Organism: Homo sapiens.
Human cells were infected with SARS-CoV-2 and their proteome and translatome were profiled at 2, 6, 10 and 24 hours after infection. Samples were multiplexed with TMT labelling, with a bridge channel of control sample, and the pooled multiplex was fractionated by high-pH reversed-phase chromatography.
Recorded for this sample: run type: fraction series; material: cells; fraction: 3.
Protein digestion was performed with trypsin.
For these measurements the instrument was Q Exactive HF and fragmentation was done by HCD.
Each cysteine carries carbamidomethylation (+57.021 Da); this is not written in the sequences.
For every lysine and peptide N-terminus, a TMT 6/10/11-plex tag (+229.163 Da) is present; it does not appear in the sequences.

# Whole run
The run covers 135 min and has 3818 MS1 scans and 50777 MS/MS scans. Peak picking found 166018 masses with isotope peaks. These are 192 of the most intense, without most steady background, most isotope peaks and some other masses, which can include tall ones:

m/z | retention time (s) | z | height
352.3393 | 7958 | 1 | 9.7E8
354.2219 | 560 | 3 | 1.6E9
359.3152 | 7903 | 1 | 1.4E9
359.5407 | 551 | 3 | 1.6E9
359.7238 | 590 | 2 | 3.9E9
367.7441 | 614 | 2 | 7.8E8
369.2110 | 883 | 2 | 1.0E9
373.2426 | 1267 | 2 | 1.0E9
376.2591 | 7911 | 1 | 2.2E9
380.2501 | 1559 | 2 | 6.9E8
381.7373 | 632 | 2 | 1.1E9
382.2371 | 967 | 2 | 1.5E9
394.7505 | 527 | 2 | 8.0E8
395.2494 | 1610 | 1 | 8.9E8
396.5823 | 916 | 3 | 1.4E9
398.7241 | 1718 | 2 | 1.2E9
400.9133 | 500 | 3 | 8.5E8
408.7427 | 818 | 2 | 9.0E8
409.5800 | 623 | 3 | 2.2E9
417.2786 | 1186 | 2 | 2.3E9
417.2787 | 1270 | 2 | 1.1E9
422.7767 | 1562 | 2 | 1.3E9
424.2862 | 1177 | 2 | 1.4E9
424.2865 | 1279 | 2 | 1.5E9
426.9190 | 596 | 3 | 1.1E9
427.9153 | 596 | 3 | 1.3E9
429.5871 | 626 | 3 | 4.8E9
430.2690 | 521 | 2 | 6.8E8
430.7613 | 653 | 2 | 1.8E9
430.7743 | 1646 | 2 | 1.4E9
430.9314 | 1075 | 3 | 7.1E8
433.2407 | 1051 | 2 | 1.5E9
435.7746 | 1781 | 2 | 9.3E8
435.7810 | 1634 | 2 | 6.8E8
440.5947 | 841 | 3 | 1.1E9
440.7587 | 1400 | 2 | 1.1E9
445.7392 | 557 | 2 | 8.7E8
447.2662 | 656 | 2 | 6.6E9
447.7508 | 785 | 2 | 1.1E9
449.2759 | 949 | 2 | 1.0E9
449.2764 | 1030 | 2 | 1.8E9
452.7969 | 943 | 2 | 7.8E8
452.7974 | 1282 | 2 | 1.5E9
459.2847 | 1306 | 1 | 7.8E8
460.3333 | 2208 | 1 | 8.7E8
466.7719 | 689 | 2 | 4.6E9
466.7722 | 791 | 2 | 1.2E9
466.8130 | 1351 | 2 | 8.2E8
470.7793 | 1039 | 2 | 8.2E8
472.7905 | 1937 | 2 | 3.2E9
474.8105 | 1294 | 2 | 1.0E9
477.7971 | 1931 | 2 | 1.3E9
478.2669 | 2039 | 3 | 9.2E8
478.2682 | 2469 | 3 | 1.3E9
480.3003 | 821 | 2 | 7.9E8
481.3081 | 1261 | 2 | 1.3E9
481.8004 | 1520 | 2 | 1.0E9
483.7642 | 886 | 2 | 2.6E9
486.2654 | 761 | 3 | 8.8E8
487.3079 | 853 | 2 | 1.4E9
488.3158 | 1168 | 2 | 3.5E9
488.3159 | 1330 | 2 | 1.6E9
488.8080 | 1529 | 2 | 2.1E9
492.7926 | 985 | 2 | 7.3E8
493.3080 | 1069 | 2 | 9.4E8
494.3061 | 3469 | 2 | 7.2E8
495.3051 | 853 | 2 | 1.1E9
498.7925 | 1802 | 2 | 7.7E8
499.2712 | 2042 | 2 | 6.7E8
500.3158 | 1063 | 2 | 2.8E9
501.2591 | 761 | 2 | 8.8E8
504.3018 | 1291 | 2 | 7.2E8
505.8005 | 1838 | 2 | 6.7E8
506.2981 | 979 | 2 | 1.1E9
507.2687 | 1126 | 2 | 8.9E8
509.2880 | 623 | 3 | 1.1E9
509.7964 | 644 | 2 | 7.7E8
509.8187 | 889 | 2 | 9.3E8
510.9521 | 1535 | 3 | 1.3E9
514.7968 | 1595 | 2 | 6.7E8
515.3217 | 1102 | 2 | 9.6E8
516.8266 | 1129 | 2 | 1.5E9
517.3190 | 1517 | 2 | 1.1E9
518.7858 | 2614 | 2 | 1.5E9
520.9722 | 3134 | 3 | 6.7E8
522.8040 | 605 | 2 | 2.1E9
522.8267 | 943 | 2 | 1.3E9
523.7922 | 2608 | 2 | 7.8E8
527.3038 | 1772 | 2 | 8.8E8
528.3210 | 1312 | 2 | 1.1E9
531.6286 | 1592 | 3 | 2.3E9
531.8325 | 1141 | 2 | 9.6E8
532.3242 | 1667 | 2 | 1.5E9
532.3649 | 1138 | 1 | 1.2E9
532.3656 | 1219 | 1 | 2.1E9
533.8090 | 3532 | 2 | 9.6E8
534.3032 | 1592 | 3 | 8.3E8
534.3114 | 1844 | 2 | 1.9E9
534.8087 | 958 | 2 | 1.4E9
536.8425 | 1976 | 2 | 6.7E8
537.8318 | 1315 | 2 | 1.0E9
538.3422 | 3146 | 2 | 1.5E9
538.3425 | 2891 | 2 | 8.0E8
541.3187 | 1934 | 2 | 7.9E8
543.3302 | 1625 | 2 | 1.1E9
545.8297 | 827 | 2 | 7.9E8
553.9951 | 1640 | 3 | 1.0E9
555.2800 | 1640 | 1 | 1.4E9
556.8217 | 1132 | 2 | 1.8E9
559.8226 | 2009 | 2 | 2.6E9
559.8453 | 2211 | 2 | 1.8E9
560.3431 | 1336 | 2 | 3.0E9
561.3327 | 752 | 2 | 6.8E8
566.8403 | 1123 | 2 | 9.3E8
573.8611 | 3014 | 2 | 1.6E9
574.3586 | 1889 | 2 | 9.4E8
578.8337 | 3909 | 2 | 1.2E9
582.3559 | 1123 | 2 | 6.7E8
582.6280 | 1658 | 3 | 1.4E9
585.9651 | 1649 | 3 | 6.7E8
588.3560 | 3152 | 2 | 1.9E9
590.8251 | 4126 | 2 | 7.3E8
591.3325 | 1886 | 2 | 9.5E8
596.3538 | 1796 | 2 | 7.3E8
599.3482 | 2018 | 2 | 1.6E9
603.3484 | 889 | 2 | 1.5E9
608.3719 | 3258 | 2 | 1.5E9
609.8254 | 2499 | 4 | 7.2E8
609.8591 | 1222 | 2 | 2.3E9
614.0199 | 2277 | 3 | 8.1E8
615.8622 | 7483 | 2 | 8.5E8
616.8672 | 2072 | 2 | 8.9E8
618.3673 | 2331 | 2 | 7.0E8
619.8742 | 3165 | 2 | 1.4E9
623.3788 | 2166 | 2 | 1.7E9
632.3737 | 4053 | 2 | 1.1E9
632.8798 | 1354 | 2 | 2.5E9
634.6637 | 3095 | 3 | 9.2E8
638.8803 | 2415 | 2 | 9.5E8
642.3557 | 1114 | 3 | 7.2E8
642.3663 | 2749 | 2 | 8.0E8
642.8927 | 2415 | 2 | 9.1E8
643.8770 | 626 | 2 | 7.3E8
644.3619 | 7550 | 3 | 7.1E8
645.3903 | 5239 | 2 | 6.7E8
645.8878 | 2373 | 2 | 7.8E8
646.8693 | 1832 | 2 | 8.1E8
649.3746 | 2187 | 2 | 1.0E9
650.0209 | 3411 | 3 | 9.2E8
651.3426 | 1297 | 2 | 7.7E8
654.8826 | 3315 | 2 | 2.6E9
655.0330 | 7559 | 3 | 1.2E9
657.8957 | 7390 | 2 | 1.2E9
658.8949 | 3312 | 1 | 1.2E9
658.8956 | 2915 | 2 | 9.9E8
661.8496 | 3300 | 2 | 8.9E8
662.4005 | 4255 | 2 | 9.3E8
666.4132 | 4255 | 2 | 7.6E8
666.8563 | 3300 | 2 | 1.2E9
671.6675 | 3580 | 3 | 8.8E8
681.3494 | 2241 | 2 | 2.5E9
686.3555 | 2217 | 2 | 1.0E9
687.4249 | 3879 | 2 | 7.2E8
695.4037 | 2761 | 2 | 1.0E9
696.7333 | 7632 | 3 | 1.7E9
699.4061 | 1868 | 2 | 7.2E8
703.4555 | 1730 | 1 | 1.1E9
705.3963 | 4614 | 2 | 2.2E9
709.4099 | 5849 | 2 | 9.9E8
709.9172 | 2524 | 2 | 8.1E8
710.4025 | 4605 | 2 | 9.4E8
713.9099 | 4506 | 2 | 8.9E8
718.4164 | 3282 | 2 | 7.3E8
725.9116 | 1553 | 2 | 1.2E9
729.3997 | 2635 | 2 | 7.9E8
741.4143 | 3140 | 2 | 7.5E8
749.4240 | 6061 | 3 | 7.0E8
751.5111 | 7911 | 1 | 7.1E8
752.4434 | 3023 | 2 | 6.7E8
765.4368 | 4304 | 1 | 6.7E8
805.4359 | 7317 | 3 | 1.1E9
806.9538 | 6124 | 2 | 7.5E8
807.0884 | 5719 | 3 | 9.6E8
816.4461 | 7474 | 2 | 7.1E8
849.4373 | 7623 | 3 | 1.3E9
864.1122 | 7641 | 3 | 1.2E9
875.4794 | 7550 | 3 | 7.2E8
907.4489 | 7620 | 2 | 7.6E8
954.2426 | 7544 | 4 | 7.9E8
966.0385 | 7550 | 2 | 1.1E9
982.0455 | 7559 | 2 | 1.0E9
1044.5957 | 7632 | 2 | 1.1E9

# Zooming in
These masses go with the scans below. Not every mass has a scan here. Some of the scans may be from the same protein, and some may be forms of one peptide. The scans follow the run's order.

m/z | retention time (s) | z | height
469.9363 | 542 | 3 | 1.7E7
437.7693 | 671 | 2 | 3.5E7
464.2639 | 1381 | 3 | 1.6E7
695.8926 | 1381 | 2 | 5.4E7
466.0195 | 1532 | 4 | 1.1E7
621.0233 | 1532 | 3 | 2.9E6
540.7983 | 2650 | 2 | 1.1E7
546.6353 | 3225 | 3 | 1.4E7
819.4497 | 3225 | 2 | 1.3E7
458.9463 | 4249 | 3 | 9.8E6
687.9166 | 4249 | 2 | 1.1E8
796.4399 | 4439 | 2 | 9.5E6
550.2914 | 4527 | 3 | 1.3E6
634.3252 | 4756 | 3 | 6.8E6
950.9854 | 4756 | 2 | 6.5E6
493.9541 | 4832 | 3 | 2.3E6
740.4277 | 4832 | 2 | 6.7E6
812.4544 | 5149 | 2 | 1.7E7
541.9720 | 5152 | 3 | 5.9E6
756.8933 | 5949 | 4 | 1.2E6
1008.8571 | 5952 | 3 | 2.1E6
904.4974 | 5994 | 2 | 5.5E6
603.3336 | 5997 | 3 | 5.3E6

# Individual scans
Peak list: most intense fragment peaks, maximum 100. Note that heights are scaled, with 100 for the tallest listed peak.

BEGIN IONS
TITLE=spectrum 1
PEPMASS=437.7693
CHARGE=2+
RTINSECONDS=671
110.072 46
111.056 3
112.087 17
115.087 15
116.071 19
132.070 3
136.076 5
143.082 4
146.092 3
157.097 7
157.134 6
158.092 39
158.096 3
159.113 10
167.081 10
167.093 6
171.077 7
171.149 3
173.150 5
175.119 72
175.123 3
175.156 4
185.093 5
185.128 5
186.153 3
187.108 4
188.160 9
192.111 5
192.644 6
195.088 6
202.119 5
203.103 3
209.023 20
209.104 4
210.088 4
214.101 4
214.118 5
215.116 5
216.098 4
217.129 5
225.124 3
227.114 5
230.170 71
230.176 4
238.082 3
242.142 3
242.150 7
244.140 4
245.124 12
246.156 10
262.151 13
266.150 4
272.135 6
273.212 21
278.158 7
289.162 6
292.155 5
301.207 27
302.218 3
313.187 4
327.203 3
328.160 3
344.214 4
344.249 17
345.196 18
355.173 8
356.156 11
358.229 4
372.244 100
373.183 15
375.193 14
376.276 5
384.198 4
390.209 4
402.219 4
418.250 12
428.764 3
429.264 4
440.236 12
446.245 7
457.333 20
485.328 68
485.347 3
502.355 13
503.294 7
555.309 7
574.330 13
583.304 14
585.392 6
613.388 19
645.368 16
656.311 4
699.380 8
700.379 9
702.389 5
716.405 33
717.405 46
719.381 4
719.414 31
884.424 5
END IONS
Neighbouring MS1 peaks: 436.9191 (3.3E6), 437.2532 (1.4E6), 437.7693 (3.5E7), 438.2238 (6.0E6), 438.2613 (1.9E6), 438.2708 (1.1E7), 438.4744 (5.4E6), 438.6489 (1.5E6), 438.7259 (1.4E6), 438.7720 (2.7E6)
Sequence: AALAGSR 0.90
Peak labels:
112.087,imm R-NH3
158.092,y1-NH3+
175.119,y1+
216.098,internal-AGS
230.170,cleaved tag
242.150,internal-LAG
244.140,y2-H2O+
245.124,y2-NH3+
262.151,y2+
273.212,a1+
301.207,b1+
313.187,internal-ALAG
344.249,a2+
372.244,b2+
373.183,y4-NH3+
390.209,y4+
428.764,precursor-H2O++
429.264,precursor-H2O++ isotope
457.333,a3+
485.328,b3+
503.294,y5+
574.330,y6+
585.392,a5+
613.388,b5+

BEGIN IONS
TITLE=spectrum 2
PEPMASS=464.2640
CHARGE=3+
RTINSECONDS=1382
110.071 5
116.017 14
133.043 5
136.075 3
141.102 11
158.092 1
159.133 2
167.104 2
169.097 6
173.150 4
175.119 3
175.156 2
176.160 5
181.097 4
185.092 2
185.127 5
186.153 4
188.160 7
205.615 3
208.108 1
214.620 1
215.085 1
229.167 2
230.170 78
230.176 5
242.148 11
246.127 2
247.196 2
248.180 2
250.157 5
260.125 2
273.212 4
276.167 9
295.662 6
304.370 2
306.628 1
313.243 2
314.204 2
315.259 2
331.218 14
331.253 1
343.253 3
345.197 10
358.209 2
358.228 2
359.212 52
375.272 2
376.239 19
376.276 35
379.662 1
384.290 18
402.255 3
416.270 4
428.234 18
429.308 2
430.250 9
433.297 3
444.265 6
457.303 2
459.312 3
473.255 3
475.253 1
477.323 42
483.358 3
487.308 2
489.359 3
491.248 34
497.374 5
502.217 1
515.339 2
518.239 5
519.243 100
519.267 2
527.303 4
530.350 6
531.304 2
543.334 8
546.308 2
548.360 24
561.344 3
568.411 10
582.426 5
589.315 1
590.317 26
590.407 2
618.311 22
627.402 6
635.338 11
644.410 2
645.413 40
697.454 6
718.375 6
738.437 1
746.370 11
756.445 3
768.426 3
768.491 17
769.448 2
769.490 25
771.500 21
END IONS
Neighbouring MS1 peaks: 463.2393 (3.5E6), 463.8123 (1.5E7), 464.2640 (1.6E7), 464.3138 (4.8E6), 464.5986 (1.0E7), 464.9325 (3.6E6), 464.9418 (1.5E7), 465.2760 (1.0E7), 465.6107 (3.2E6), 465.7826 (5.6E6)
Sequence: ECVQPATK 0.99
Peak labels:
133.043,imm C(cam)
141.102,internal-PA-CO
169.097,internal-PA
230.170,cleaved tag
314.204,y4-H2O++
331.218,a1+
359.212,b1+
376.276,y1+
459.312,y2-H2O+
477.323,y2+
491.248,a2+
519.243,b2+
530.350,y3-H2O+
548.360,y3+
590.317,a3+
618.311,b3+
627.402,y4-H2O+
645.413,y4+
718.375,a4+
746.370,b4+
756.445,y5-NH3+

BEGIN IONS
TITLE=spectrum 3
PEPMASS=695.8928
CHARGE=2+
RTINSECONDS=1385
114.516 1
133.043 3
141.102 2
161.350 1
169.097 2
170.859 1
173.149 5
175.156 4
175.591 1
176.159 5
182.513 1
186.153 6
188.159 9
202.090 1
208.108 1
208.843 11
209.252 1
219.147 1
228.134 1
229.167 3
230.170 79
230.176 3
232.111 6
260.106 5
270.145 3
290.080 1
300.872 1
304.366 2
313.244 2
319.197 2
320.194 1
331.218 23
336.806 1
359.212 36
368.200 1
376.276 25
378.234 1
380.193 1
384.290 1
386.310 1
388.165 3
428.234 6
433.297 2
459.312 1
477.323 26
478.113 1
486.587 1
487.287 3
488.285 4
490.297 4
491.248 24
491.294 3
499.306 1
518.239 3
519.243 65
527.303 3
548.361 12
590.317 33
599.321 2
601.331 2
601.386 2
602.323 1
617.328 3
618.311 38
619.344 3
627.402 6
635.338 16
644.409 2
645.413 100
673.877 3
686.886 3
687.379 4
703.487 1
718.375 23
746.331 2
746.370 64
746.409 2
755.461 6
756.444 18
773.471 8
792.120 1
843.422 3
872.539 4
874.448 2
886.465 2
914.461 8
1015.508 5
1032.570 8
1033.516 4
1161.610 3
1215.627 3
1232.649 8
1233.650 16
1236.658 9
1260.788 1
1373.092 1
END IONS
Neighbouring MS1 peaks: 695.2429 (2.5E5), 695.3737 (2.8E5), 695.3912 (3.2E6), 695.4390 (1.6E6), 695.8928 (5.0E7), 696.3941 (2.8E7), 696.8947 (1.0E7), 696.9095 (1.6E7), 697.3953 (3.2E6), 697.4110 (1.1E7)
Same neutral mass as scan 2, at another charge and at about the same time. Shared peaks include that scan's b1+, b2+, b3+, b4+, y1+, y2+, y3+ and y4+.
Sequence: ECVQPATK 0.99
Peak labels:
133.043,imm C(cam)
141.102,internal-PA-CO
169.097,internal-PA
228.134,internal-VQ
230.170,cleaved tag
232.111,internal-CV-CO
260.106,internal-CV
270.145,internal-PAT
331.218,a1+
359.212,b1+
376.276,y1+
378.234,y5-H2O++
388.165,internal-CVQ
459.312,y2-H2O+
477.323,y2+
491.248,a2+
519.243,b2+
548.361,y3+
590.317,a3+
618.311,b3+
627.402,y4-H2O+
645.413,y4+
686.886,precursor-H2O++
687.379,precursor-NH3++
718.375,a4+
746.370,b4+
755.461,y5-H2O+
756.444,y5-NH3+
773.471,y5+
843.422,b5+
872.539,y6+
886.465,a6+
914.461,b6+
1015.508,b7+
1032.570,y7+

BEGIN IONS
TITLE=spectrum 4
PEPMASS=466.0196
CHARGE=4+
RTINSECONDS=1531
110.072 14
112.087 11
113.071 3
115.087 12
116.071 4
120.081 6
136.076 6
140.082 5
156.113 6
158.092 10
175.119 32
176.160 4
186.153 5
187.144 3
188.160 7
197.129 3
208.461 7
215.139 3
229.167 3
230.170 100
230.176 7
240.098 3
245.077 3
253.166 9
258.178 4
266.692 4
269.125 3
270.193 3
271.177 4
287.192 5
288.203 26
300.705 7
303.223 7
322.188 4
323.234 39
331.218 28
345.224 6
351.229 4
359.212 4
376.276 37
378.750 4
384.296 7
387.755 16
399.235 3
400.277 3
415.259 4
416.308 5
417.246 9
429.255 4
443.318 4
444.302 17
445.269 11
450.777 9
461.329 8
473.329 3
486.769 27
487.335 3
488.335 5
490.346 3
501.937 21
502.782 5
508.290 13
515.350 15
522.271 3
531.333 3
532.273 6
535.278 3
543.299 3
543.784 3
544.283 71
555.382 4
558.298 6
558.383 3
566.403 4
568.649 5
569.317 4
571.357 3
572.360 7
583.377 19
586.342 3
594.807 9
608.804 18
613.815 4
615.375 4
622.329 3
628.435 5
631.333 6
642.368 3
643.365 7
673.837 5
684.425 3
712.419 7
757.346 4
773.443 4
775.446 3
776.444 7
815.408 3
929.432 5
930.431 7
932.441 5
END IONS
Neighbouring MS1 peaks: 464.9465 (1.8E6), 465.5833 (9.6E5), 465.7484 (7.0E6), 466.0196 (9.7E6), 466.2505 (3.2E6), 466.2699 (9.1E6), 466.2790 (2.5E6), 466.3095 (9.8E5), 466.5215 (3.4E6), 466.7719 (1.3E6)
Sequence: TLREQDDELRK 0.99
Peak labels:
112.087,imm R-NH3
230.170,cleaved tag
245.077,internal-DE
258.178,y2-NH3++
266.692,y2++
270.193,internal-LR
300.705,b3++
303.223,a1+
323.234,y3++
331.218,b1+
376.276,y1+
378.750,y4-H2O++
387.755,y4++
399.235,internal-LRE
416.308,a2+
429.255,b5++
444.302,b2+
445.269,y5++
486.769,b6++
502.782,y6++
515.350,y2-NH3+
535.278,b7-H2O++
544.283,b7++
558.298,y7-NH3++
583.377,b3-NH3+
608.804,b8++
622.329,y8-H2O++
628.435,y3-NH3+
631.333,y8++
712.419,b4-NH3+

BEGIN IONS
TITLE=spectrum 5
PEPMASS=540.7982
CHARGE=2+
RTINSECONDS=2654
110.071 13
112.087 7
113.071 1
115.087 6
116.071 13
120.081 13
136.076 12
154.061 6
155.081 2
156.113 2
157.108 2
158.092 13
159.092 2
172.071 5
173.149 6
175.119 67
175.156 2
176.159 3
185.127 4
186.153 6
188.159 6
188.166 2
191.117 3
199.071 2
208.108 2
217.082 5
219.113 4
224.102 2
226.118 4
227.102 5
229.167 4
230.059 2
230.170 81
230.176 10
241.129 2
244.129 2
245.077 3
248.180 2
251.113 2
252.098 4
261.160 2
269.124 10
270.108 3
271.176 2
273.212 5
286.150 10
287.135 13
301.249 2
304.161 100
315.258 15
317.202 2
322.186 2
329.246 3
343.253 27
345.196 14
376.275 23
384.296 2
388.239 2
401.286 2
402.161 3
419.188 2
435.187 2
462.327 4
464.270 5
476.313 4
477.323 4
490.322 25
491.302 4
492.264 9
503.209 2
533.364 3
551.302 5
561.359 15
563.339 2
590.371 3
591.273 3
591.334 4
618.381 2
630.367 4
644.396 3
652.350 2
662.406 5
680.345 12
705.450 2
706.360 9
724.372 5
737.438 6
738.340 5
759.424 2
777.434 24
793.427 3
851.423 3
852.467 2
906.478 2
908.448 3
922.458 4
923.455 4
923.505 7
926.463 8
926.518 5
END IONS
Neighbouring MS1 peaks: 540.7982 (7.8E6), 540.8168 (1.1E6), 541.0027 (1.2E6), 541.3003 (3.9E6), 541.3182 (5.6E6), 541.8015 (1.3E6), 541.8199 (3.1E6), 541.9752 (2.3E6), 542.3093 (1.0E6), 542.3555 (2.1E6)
Sequence: LFATDER 0.99
Peak labels:
112.087,imm R-NH3
120.081,imm F
157.108,y1-H2O+
158.092,y1-NH3+
175.119,y1+
191.117,internal-FA-CO
199.071,internal-TD-H2O
217.082,internal-TD
219.113,internal-FA
230.170,cleaved tag
245.077,internal-DE
286.150,y2-H2O+
287.135,y2-NH3+
304.161,y2+
315.258,a1+
343.253,b1+
402.161,y3-NH3+
419.188,y3+
435.187,internal-FATD
462.327,a2+
490.322,b2+
503.209,y4-NH3+
533.364,a3+
561.359,b3+
591.273,y5+
644.396,b4-H2O+
662.406,b4+
738.340,y6+
759.424,b5-H2O+
777.434,b5+
906.478,b6+

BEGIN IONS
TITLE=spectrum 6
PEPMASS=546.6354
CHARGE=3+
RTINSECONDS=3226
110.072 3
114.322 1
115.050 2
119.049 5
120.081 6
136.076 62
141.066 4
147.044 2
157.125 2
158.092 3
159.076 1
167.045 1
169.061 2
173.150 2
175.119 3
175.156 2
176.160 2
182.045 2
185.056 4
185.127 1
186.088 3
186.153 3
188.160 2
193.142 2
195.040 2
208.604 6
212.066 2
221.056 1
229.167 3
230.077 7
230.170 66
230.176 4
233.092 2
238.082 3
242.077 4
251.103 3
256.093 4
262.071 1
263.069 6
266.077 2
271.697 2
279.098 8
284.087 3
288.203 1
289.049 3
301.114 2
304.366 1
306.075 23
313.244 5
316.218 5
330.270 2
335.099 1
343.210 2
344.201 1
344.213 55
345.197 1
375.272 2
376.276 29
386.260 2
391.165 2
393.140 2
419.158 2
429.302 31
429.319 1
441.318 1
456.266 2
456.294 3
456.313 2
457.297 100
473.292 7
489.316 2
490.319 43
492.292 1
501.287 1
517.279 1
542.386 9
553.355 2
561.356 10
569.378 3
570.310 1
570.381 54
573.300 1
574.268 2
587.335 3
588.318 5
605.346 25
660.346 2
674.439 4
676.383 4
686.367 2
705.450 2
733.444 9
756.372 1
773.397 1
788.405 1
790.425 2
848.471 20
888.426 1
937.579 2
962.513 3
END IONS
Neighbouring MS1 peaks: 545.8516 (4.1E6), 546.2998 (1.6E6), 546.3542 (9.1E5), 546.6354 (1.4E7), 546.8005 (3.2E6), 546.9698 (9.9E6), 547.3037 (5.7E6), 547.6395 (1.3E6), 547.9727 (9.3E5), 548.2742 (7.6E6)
Sequence: NLIYDNADNK 0.99
Peak labels:
136.076,imm Y
158.092,internal-NA-CO
186.088,internal-NA
230.077,internal-DN
230.170,cleaved tag
251.103,internal-YD-CO
279.098,internal-YD
301.114,internal-DNA
316.218,a1+
344.213,b1+
376.276,y1+
393.140,internal-YDN
429.302,a2+
457.297,b2+
473.292,y2-NH3+
490.319,y2+
542.386,a3+
553.355,b3-NH3+
570.381,b3+
587.335,y3-H2O+
588.318,y3-NH3+
605.346,y3+
676.383,y4+
705.450,a4+
733.444,b4+
773.397,y5-NH3+
790.425,y5+
848.471,b5+
888.426,y6-NH3+
962.513,b6+

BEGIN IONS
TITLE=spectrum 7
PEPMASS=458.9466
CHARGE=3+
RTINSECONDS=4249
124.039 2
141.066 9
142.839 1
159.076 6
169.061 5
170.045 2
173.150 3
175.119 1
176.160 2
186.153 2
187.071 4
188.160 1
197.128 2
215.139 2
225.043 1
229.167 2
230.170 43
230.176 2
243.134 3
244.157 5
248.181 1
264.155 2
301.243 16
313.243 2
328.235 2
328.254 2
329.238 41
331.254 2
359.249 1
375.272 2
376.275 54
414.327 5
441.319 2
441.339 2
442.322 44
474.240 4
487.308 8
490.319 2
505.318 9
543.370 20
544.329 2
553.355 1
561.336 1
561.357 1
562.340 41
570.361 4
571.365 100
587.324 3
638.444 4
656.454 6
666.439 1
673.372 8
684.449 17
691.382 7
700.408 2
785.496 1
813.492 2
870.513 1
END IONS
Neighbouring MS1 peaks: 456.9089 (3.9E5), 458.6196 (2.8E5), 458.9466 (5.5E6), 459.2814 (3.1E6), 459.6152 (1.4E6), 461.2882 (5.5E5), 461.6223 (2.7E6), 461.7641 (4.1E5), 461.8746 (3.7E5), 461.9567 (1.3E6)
Sequence: VLELEGEK 0.99
Peak labels:
159.076,internal-EG-CO
169.061,internal-EG-H2O
187.071,internal-EG
215.139,internal-LE-CO
230.170,cleaved tag
243.134,internal-LE
244.157,y2-H2O++
301.243,a1+
329.238,b1+
359.249,y1-NH3+
376.275,y1+
414.327,a2+
442.322,b2+
487.308,y2-H2O+
505.318,y2+
543.370,a3+
544.329,y3-H2O+
553.355,b3-H2O+
562.340,y3+
571.365,b3+
656.454,a4+
666.439,b4-H2O+
673.372,y4-H2O+
684.449,b4+
691.382,y4+
785.496,a5+
813.492,b5+
870.513,b6+

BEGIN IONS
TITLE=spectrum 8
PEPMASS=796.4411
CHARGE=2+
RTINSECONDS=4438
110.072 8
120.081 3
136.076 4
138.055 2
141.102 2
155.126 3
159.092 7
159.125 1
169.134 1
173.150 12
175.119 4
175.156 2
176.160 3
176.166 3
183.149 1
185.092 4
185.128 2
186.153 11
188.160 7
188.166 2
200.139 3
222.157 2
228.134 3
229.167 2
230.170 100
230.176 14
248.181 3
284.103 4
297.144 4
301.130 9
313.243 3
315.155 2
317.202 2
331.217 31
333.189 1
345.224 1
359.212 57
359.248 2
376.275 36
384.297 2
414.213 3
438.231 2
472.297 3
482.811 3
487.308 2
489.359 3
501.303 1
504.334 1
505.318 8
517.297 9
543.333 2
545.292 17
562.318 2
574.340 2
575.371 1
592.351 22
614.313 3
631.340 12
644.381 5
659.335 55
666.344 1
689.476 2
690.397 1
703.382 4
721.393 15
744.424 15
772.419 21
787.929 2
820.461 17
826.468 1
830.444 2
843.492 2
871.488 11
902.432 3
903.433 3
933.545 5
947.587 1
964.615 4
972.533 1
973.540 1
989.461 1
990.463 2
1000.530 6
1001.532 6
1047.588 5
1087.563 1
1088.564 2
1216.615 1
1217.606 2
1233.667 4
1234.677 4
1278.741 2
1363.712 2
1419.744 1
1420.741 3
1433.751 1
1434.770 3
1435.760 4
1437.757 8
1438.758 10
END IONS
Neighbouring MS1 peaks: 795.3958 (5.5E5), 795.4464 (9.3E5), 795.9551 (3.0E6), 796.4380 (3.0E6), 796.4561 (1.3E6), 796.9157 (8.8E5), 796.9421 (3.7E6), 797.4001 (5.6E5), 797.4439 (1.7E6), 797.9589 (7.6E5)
Sequence: EWNIVESEK 0.99
Peak labels:
159.092,imm W
200.139,internal-NI-CO
228.134,internal-NI
230.170,cleaved tag
301.130,internal-WN
331.217,a1+
359.212,b1+
359.248,y1-NH3+
376.275,y1+
414.213,internal-WNI
487.308,y2-H2O+
505.318,y2+
517.297,a2+
545.292,b2+
574.340,y3-H2O+
592.351,y3+
631.340,a3+
659.335,b3+
703.382,y4-H2O+
721.393,y4+
744.424,a4+
772.419,b4+
787.929,precursor-NH3++
820.461,y5+
843.492,a5+
871.488,b5+
933.545,y6+
972.533,a6+
973.540,a6+ isotope
1000.530,b6+
1001.532,b6+ isotope
1047.588,y7+
1087.563,b7+
1088.564,b7+ isotope
1216.615,b8+
1233.667,y8+
1234.677,y8+ isotope

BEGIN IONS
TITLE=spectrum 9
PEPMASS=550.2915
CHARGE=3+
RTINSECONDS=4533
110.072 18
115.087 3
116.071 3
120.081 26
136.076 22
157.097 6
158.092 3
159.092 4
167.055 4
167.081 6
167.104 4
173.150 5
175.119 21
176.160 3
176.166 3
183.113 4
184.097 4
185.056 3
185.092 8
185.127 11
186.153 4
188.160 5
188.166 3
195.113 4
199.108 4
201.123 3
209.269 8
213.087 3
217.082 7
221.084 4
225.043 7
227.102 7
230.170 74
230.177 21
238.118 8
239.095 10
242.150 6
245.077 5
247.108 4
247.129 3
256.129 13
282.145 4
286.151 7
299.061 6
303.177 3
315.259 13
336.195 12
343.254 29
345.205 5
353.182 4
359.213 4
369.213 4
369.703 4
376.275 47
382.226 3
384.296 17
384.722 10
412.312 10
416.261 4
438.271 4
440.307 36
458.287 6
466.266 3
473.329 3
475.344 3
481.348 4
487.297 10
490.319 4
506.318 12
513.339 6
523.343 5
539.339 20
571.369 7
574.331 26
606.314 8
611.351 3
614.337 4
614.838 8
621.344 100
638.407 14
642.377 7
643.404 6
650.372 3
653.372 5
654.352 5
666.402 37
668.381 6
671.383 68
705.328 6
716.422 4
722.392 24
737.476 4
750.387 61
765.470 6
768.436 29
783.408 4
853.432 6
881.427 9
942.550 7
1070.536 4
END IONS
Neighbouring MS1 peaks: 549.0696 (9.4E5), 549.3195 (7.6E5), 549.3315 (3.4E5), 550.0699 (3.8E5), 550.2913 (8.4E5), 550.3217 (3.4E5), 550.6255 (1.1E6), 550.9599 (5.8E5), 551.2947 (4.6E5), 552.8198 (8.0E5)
Sequence: LYDEMPPSALQR 0.99
Peak labels:
136.076,imm Y
158.092,y1-NH3+
175.119,y1+
230.170,cleaved tag
238.118,internal-PSA-H2O
256.129,internal-PSA
282.145,internal-PPS
286.151,y2-NH3+
303.177,y2+
315.259,a1+
336.195,y6++
343.254,b1+
353.182,internal-PPSA
369.213,internal-PSAL
384.722,y7++
416.261,y3+
466.266,internal-PPSAL
487.297,y4+
506.318,b2+
574.331,y5+
621.344,b3+
653.372,y6-H2O+
654.352,y6-NH3+
671.383,y6+
722.392,a4+
750.387,b4+
768.436,y7+
853.432,a5+
881.427,b5+

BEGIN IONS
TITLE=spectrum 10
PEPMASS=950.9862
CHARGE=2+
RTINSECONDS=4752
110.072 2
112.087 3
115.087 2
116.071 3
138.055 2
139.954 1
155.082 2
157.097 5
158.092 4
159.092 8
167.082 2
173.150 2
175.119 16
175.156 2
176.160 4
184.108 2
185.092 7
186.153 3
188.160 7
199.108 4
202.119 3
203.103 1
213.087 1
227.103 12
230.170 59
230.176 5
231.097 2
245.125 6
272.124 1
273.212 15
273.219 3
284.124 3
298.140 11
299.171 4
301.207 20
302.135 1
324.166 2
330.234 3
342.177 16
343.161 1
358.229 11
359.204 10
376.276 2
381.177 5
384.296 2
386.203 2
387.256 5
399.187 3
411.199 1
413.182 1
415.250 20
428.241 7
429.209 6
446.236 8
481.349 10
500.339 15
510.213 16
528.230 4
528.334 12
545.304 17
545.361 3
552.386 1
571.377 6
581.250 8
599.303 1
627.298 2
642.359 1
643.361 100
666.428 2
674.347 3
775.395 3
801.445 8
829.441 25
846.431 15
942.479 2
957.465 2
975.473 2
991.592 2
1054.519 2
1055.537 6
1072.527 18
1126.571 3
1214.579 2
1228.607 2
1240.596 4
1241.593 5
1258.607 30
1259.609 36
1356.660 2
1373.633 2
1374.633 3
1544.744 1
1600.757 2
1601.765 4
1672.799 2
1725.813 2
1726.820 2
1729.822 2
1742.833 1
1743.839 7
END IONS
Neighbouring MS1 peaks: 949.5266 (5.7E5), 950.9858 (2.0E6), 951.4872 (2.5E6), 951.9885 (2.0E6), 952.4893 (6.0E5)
Sequence: AGGLDWPEATEVSPSR 0.99
Peak labels:
112.087,imm R-NH3
157.097,internal-SP-CO
158.092,y1-NH3+
159.092,imm W
167.082,internal-SP-H2O
175.119,y1+
185.092,internal-SP
199.108,internal-PE-CO
203.103,internal-TE-CO
213.087,internal-TE-H2O
227.103,internal-PE
230.170,cleaved tag
231.097,internal-TE
245.125,y2-NH3+
272.124,internal-SPS
273.212,a1+
284.124,internal-EAT-H2O
298.140,internal-PEA
301.207,b1+
302.135,internal-EAT
330.234,a2+
342.177,y3-NH3+
343.161,internal-GGLD
358.229,b2+
359.204,y3+
387.256,a3+
399.187,internal-PEAT
413.182,internal-WPE
415.250,b3+
429.209,y4-NH3+
446.236,y4+
500.339,a4+
528.230,internal-PEATE
528.334,b4+
545.304,y5+
627.298,internal-PEATEV
643.361,b5+
674.347,y6+
775.395,y7+
801.445,a6+
829.441,b6+
846.431,y8+
942.479,precursor-NH3++
957.465,y9-H2O+
975.473,y9+
1054.519,y10-H2O+
1055.537,b8+
1072.527,y10+
1126.571,b9+
1240.596,y11-H2O+
1241.593,y11-H2O+ isotope
1258.607,y11+
1259.609,y11+ isotope
1356.660,b11+
1373.633,y12+
1374.633,y12+ isotope
1600.757,y15+

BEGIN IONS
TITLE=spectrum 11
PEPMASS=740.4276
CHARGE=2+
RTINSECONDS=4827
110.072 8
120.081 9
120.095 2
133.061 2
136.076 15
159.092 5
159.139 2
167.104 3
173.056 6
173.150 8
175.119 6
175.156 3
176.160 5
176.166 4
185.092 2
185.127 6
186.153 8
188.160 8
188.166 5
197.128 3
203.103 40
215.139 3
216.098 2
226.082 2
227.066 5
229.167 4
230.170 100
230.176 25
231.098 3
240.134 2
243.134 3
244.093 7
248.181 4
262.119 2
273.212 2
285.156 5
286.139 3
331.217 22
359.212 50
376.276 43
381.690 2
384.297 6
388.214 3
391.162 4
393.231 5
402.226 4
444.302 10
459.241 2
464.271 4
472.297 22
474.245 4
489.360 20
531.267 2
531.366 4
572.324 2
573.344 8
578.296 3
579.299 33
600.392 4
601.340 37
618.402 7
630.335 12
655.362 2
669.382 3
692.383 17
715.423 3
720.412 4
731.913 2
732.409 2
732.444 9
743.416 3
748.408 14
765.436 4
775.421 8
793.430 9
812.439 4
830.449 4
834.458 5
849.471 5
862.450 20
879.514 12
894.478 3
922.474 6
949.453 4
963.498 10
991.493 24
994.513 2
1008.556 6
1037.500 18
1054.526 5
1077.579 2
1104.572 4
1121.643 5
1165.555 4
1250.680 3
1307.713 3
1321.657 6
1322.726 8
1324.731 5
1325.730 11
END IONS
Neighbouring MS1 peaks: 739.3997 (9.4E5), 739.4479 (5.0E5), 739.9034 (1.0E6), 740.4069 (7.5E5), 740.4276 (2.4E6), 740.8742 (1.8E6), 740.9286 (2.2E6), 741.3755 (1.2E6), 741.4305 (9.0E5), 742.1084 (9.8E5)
Sequence: ELEFNEIK 0.99
Peak labels:
120.081,imm F
230.170,cleaved tag
331.217,a1+
359.212,b1+
376.276,y1+
391.162,internal-EFN
444.302,a2+
472.297,b2+
489.360,y2+
573.344,a3+
600.392,y3-H2O+
601.340,b3+
618.402,y3+
715.423,y4-NH3+
720.412,a4+
731.913,precursor-NH3++
732.409,precursor-NH3++ isotope
732.444,y4+
748.408,b4+
834.458,a5+
862.450,b5+
879.514,y5+
963.498,a6+
991.493,b6+
1008.556,y6+
1104.572,b7+
1121.643,y7+

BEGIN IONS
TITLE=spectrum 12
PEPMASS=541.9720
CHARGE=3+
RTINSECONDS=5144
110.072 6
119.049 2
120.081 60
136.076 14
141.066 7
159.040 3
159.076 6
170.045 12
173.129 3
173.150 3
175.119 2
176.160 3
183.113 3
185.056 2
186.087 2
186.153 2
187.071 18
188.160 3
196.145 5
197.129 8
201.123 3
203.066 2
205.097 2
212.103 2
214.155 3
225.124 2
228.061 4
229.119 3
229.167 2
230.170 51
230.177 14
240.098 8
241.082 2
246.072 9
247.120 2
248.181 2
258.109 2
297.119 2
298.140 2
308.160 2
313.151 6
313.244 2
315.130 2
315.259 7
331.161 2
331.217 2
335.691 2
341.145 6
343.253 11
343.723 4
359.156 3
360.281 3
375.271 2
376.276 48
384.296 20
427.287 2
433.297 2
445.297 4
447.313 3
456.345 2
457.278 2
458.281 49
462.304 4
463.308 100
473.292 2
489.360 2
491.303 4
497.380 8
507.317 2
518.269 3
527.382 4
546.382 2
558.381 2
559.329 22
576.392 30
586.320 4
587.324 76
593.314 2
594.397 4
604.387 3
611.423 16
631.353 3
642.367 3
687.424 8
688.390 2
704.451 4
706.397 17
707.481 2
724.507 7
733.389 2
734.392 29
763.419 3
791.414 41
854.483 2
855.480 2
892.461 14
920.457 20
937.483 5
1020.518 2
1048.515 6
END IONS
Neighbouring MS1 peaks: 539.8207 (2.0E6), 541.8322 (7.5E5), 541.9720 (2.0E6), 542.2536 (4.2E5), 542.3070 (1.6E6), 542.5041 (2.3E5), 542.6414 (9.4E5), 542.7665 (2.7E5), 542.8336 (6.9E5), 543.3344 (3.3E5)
Sequence: LDEFGEQLSK 0.99
Peak labels:
120.081,imm F
159.076,internal-GE-CO
173.129,internal-LS-CO
183.113,internal-LS-H2O
187.071,internal-GE
201.123,internal-LS
205.097,internal-FG
230.170,cleaved tag
240.098,internal-EQ-H2O
258.109,internal-EQ
297.119,internal-GEQ-H2O
315.130,internal-GEQ
315.259,a1+
343.253,b1+
343.723,y4-H2O++
376.276,y1+
445.297,y2-H2O+
458.281,b2+
463.308,y2+
558.381,y3-H2O+
559.329,a3+
576.392,y3+
587.324,b3+
687.424,y4-NH3+
704.451,y4+
706.397,a4+
734.392,b4+
763.419,a5+
791.414,b5+
892.461,a6+
920.457,b6+
1020.518,a7+
1048.515,b7+

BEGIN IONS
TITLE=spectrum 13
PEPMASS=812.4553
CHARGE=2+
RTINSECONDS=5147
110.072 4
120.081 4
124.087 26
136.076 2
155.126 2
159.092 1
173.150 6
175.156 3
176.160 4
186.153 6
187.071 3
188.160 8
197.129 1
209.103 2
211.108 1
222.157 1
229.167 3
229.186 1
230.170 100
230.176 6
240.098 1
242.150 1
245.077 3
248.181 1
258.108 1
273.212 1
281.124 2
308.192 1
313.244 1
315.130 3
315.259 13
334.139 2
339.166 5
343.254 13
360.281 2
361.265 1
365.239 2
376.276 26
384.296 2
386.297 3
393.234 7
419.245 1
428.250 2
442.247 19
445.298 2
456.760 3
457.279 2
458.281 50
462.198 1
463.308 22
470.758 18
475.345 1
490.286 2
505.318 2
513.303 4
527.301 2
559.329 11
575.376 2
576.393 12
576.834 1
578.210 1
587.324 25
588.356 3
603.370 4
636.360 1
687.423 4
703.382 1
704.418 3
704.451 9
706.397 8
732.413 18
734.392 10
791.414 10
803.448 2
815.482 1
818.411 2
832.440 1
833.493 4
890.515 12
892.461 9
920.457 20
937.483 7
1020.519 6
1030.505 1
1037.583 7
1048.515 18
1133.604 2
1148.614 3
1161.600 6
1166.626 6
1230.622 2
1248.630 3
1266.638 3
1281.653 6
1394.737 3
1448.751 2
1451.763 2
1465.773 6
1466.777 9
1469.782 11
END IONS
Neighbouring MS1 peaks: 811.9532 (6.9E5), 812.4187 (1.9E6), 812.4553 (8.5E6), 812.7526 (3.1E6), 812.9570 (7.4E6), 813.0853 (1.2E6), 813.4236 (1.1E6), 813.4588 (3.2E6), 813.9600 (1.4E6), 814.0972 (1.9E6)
Same neutral mass as scan 12, in a different charge state and at about the same time. The peaks in common include that scan's b4+, b5+, b6+, b7+, y1+, y2+, y3+ and y4+.
Sequence: LDEFGEQLSK 0.99
Peak labels:
120.081,imm F
187.071,internal-GE
230.170,cleaved tag
240.098,internal-EQ-H2O
242.150,internal-QL
245.077,internal-DE
258.108,internal-EQ
315.130,internal-GEQ
315.259,a1+
334.139,internal-EFG
343.254,b1+
376.276,y1+
445.298,y2-H2O+
458.281,b2+
462.198,internal-FGEQ
463.308,y2+
559.329,a3+
576.393,y3+
587.324,b3+
687.423,y4-NH3+
704.451,y4+
706.397,a4+
734.392,b4+
791.414,b5+
803.448,precursor-H2O++
815.482,y5-H2O+
833.493,y5+
890.515,y6+
892.461,a6+
920.457,b6+
1020.519,a7+
1030.505,b7-H2O+
1037.583,y7+
1048.515,b7+
1133.604,a8+
1148.614,y8-H2O+
1161.600,b8+
1166.626,y8+
1230.622,b9-H2O+
1248.630,b9+
1281.653,y9+

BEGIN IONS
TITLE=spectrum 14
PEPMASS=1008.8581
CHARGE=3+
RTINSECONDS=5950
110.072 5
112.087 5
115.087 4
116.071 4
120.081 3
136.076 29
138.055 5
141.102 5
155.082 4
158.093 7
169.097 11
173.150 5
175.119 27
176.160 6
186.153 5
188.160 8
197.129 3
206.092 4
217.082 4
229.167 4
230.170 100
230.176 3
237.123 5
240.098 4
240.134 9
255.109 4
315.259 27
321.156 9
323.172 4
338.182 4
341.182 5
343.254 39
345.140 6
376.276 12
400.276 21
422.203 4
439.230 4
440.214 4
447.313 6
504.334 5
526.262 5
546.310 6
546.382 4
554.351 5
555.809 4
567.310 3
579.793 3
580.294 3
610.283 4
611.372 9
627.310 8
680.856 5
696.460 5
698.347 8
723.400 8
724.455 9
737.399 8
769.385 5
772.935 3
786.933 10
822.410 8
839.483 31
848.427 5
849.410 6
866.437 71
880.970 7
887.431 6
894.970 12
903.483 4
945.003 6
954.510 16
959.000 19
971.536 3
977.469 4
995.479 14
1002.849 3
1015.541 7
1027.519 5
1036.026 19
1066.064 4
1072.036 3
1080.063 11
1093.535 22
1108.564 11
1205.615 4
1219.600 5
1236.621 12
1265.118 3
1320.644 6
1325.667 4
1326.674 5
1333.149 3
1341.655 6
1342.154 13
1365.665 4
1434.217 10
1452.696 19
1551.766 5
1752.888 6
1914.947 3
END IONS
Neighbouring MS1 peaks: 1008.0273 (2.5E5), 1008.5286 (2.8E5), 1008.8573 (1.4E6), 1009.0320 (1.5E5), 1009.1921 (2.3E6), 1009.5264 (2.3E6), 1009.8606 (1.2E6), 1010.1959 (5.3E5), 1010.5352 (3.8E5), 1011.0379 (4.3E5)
Sequence: LGPGGLDDRYSLVSEQLEPAATSTYR 0.99
Peak labels:
112.087,imm R-NH3
136.076,imm Y
141.102,internal-PA-CO
155.082,internal-GP
158.093,y1-NH3+
169.097,internal-PA
175.119,y1+
217.082,internal-SE
230.170,cleaved tag
240.134,internal-PAA
315.259,a1+
321.156,y2-NH3+
338.182,y2+
341.182,internal-PAAT
343.254,b1+
345.140,internal-SEQ
400.276,b2+
422.203,y3-NH3+
439.230,y3+
440.214,internal-PGGLD
526.262,y4+
554.351,b4+
555.809,b9++
610.283,y5-NH3+
611.372,b5+
627.310,y5+
680.856,b11++
696.460,a6+
698.347,y6+
724.455,b6+
737.399,b12++
769.385,y7+
786.933,b13++
839.483,b7+
848.427,y8-H2O+
849.410,y8-NH3+
866.437,y8+
894.970,b15++
954.510,b8+
959.000,b16++
977.469,y9-H2O+
995.479,y9+
1002.849,precursor-H2O+++
1015.541,b17++
1027.519,y18-NH3++
1036.026,y18++
1080.063,b18++
1093.535,y19++
1108.564,y10+
1219.600,y11-NH3+
1236.621,y11+
1333.149,y25-NH3++
1341.655,y25++
1342.154,y25++ isotope
1365.665,y12+
1452.696,y13+
1551.766,y14+
1914.947,y17+

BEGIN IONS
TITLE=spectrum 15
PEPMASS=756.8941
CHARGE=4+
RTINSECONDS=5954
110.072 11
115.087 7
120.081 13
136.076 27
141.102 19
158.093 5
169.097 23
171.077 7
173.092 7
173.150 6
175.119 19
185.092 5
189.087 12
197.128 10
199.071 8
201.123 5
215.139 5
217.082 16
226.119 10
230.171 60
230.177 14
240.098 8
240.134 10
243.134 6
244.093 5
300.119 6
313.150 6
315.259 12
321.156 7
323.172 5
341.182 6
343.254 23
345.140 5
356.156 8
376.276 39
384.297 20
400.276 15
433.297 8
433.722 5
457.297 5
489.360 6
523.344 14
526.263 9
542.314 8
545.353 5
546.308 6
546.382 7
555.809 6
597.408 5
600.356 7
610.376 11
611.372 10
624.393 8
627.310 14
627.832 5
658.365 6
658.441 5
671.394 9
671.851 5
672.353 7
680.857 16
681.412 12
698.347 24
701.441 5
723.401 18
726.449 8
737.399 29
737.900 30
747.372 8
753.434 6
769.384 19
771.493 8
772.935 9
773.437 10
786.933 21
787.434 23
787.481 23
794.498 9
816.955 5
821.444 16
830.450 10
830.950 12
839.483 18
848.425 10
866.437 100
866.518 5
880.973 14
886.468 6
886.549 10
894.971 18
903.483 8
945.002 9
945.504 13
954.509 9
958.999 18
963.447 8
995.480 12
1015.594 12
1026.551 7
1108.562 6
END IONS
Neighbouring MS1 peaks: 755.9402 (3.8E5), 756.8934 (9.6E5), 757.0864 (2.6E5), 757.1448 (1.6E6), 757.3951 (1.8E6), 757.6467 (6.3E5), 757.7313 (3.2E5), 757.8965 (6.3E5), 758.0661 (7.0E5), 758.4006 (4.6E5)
Same neutral mass as scan 14, in a different charge state and at about the same time. The peaks in common include that scan's y1+, y4+, y5+, y6+, y7+, y8+, y9+ and y10+.
Sequence: LGPGGLDDRYSLVSEQLEPAATSTYR 0.99
Peak labels:
136.076,imm Y
158.093,y1-NH3+
175.119,y1+
230.171,cleaved tag
240.134,internal-PAA
315.259,a1+
321.156,y2-NH3+
341.182,internal-PAAT
343.254,b1+
345.140,internal-SEQ
400.276,b2+
433.722,y8++
526.263,y4+
555.809,b9++
611.372,b5+
627.310,y5+
671.851,b11-H2O++
672.353,b11-H2O++ isotope
680.857,b11++
698.347,y6+
737.399,b12++
737.900,b12++ isotope
769.384,y7+
786.933,b13++
787.434,b13++ isotope
821.444,b14-H2O++
830.450,b14++
830.950,b14++ isotope
839.483,b7+
848.425,y8-H2O+
866.437,y8+
894.971,b15++
954.509,b8+
958.999,b16++
995.480,y9+
1108.562,y10+

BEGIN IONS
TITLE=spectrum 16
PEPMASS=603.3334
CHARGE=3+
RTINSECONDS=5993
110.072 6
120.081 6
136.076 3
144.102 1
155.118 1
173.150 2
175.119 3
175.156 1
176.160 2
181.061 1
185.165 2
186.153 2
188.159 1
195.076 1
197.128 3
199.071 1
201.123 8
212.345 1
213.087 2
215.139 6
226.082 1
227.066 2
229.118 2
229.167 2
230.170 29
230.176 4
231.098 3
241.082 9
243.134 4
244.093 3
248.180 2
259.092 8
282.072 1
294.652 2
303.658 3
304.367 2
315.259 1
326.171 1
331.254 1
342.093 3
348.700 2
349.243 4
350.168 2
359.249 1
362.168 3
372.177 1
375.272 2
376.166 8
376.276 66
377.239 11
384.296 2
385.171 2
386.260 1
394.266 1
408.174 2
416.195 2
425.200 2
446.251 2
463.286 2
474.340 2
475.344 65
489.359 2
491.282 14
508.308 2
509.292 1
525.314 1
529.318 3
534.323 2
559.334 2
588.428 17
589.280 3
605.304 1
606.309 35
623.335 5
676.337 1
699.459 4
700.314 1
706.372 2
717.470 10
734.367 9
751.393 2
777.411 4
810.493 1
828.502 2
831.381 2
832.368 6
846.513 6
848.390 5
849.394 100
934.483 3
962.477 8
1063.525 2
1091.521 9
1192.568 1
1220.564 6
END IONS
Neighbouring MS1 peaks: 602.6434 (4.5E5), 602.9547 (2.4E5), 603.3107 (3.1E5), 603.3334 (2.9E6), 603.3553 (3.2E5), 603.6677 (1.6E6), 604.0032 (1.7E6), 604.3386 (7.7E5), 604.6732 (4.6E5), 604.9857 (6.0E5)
Sequence: FNDQDIEEIVK 0.99
Peak labels:
120.081,imm F
201.123,internal-DI-CO
215.139,internal-IE-CO
229.118,internal-DI
230.170,cleaved tag
231.098,internal-EE-CO
241.082,internal-EE-H2O
243.134,internal-IE
244.093,internal-DQ
259.092,internal-EE
349.243,a1+
359.249,y1-NH3+
372.177,internal-IEE
376.276,y1+
377.239,b1+
463.286,a2+
475.344,y2+
491.282,b2+
588.428,y3+
589.280,b3-NH3+
606.309,b3+
699.459,y4-H2O+
706.372,a4+
717.470,y4+
734.367,b4+
828.502,y5-H2O+
831.381,b5-H2O+
832.368,b5-NH3+
846.513,y5+
849.394,b5+
934.483,a6+
962.477,b6+
1063.525,a7+
1091.521,b7+
1192.568,a8+
1220.564,b8+

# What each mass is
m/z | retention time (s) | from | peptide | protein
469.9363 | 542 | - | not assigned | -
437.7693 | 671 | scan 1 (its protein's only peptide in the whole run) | AALAGSR | N4BP3 (rests on one peptide)
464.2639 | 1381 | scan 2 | ECVQPATK | ATP2A2
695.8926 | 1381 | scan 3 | ECVQPATK | ATP2A2
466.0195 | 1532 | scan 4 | TLREQDDELRK | PKP3
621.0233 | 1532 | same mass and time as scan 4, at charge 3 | TLREQDDELRK | PKP3
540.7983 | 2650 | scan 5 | LFATDER | OSGEP
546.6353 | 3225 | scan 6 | NLIYDNADNK | PKP3
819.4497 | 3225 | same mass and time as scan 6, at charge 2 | NLIYDNADNK | PKP3
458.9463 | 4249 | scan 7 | VLELEGEK | COPS2
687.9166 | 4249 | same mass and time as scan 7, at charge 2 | VLELEGEK | COPS2
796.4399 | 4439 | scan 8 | EWNIVESEK | RTF1
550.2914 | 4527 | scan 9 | LYDEMPPSALQR | PKP3
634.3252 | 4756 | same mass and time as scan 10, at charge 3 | AGGLDWPEATEVSPSR | PKP3
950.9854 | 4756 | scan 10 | AGGLDWPEATEVSPSR | PKP3
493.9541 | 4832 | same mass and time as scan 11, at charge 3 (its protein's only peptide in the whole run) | ELEFNEIK | DCAF11 (rests on one peptide)
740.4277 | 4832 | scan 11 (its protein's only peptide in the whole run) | ELEFNEIK | DCAF11 (rests on one peptide)
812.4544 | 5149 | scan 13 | LDEFGEQLSK | ATP2A2 (or a close relative)
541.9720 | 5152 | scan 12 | LDEFGEQLSK | ATP2A2 (or a close relative)
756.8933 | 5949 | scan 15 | LGPGGLDDRYSLVSEQLEPAATSTYR | PKP3
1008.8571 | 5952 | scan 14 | LGPGGLDDRYSLVSEQLEPAATSTYR | PKP3
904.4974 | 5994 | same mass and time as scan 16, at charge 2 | FNDQDIEEIVK | RTF1
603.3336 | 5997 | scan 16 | FNDQDIEEIVK | RTF1

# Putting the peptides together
- Scans 2, 3, 12 and 13: 2 peptides of Sarcoplasmic/endoplasmic reticulum calcium ATPase 2 (ATP2A2, P16615). These scans cover residues 253-262 and 996-1003 of its 1042 residues. 1 of the peptides could also come from a close relative.
- Scans 4, 6, 9, 10, 14 and 15: 5 peptides of Plakophilin-3 (PKP3, Q9Y446). These scans cover residues 186-211, 226-241, 387-396, 411-421 and 538-549 of its 797 residues.
- Scans 8 and 16: 2 peptides of RNA polymerase-associated protein RTF1 homolog (RTF1, Q92541). These scans cover residues 487-497 and 569-577 of its 710 residues.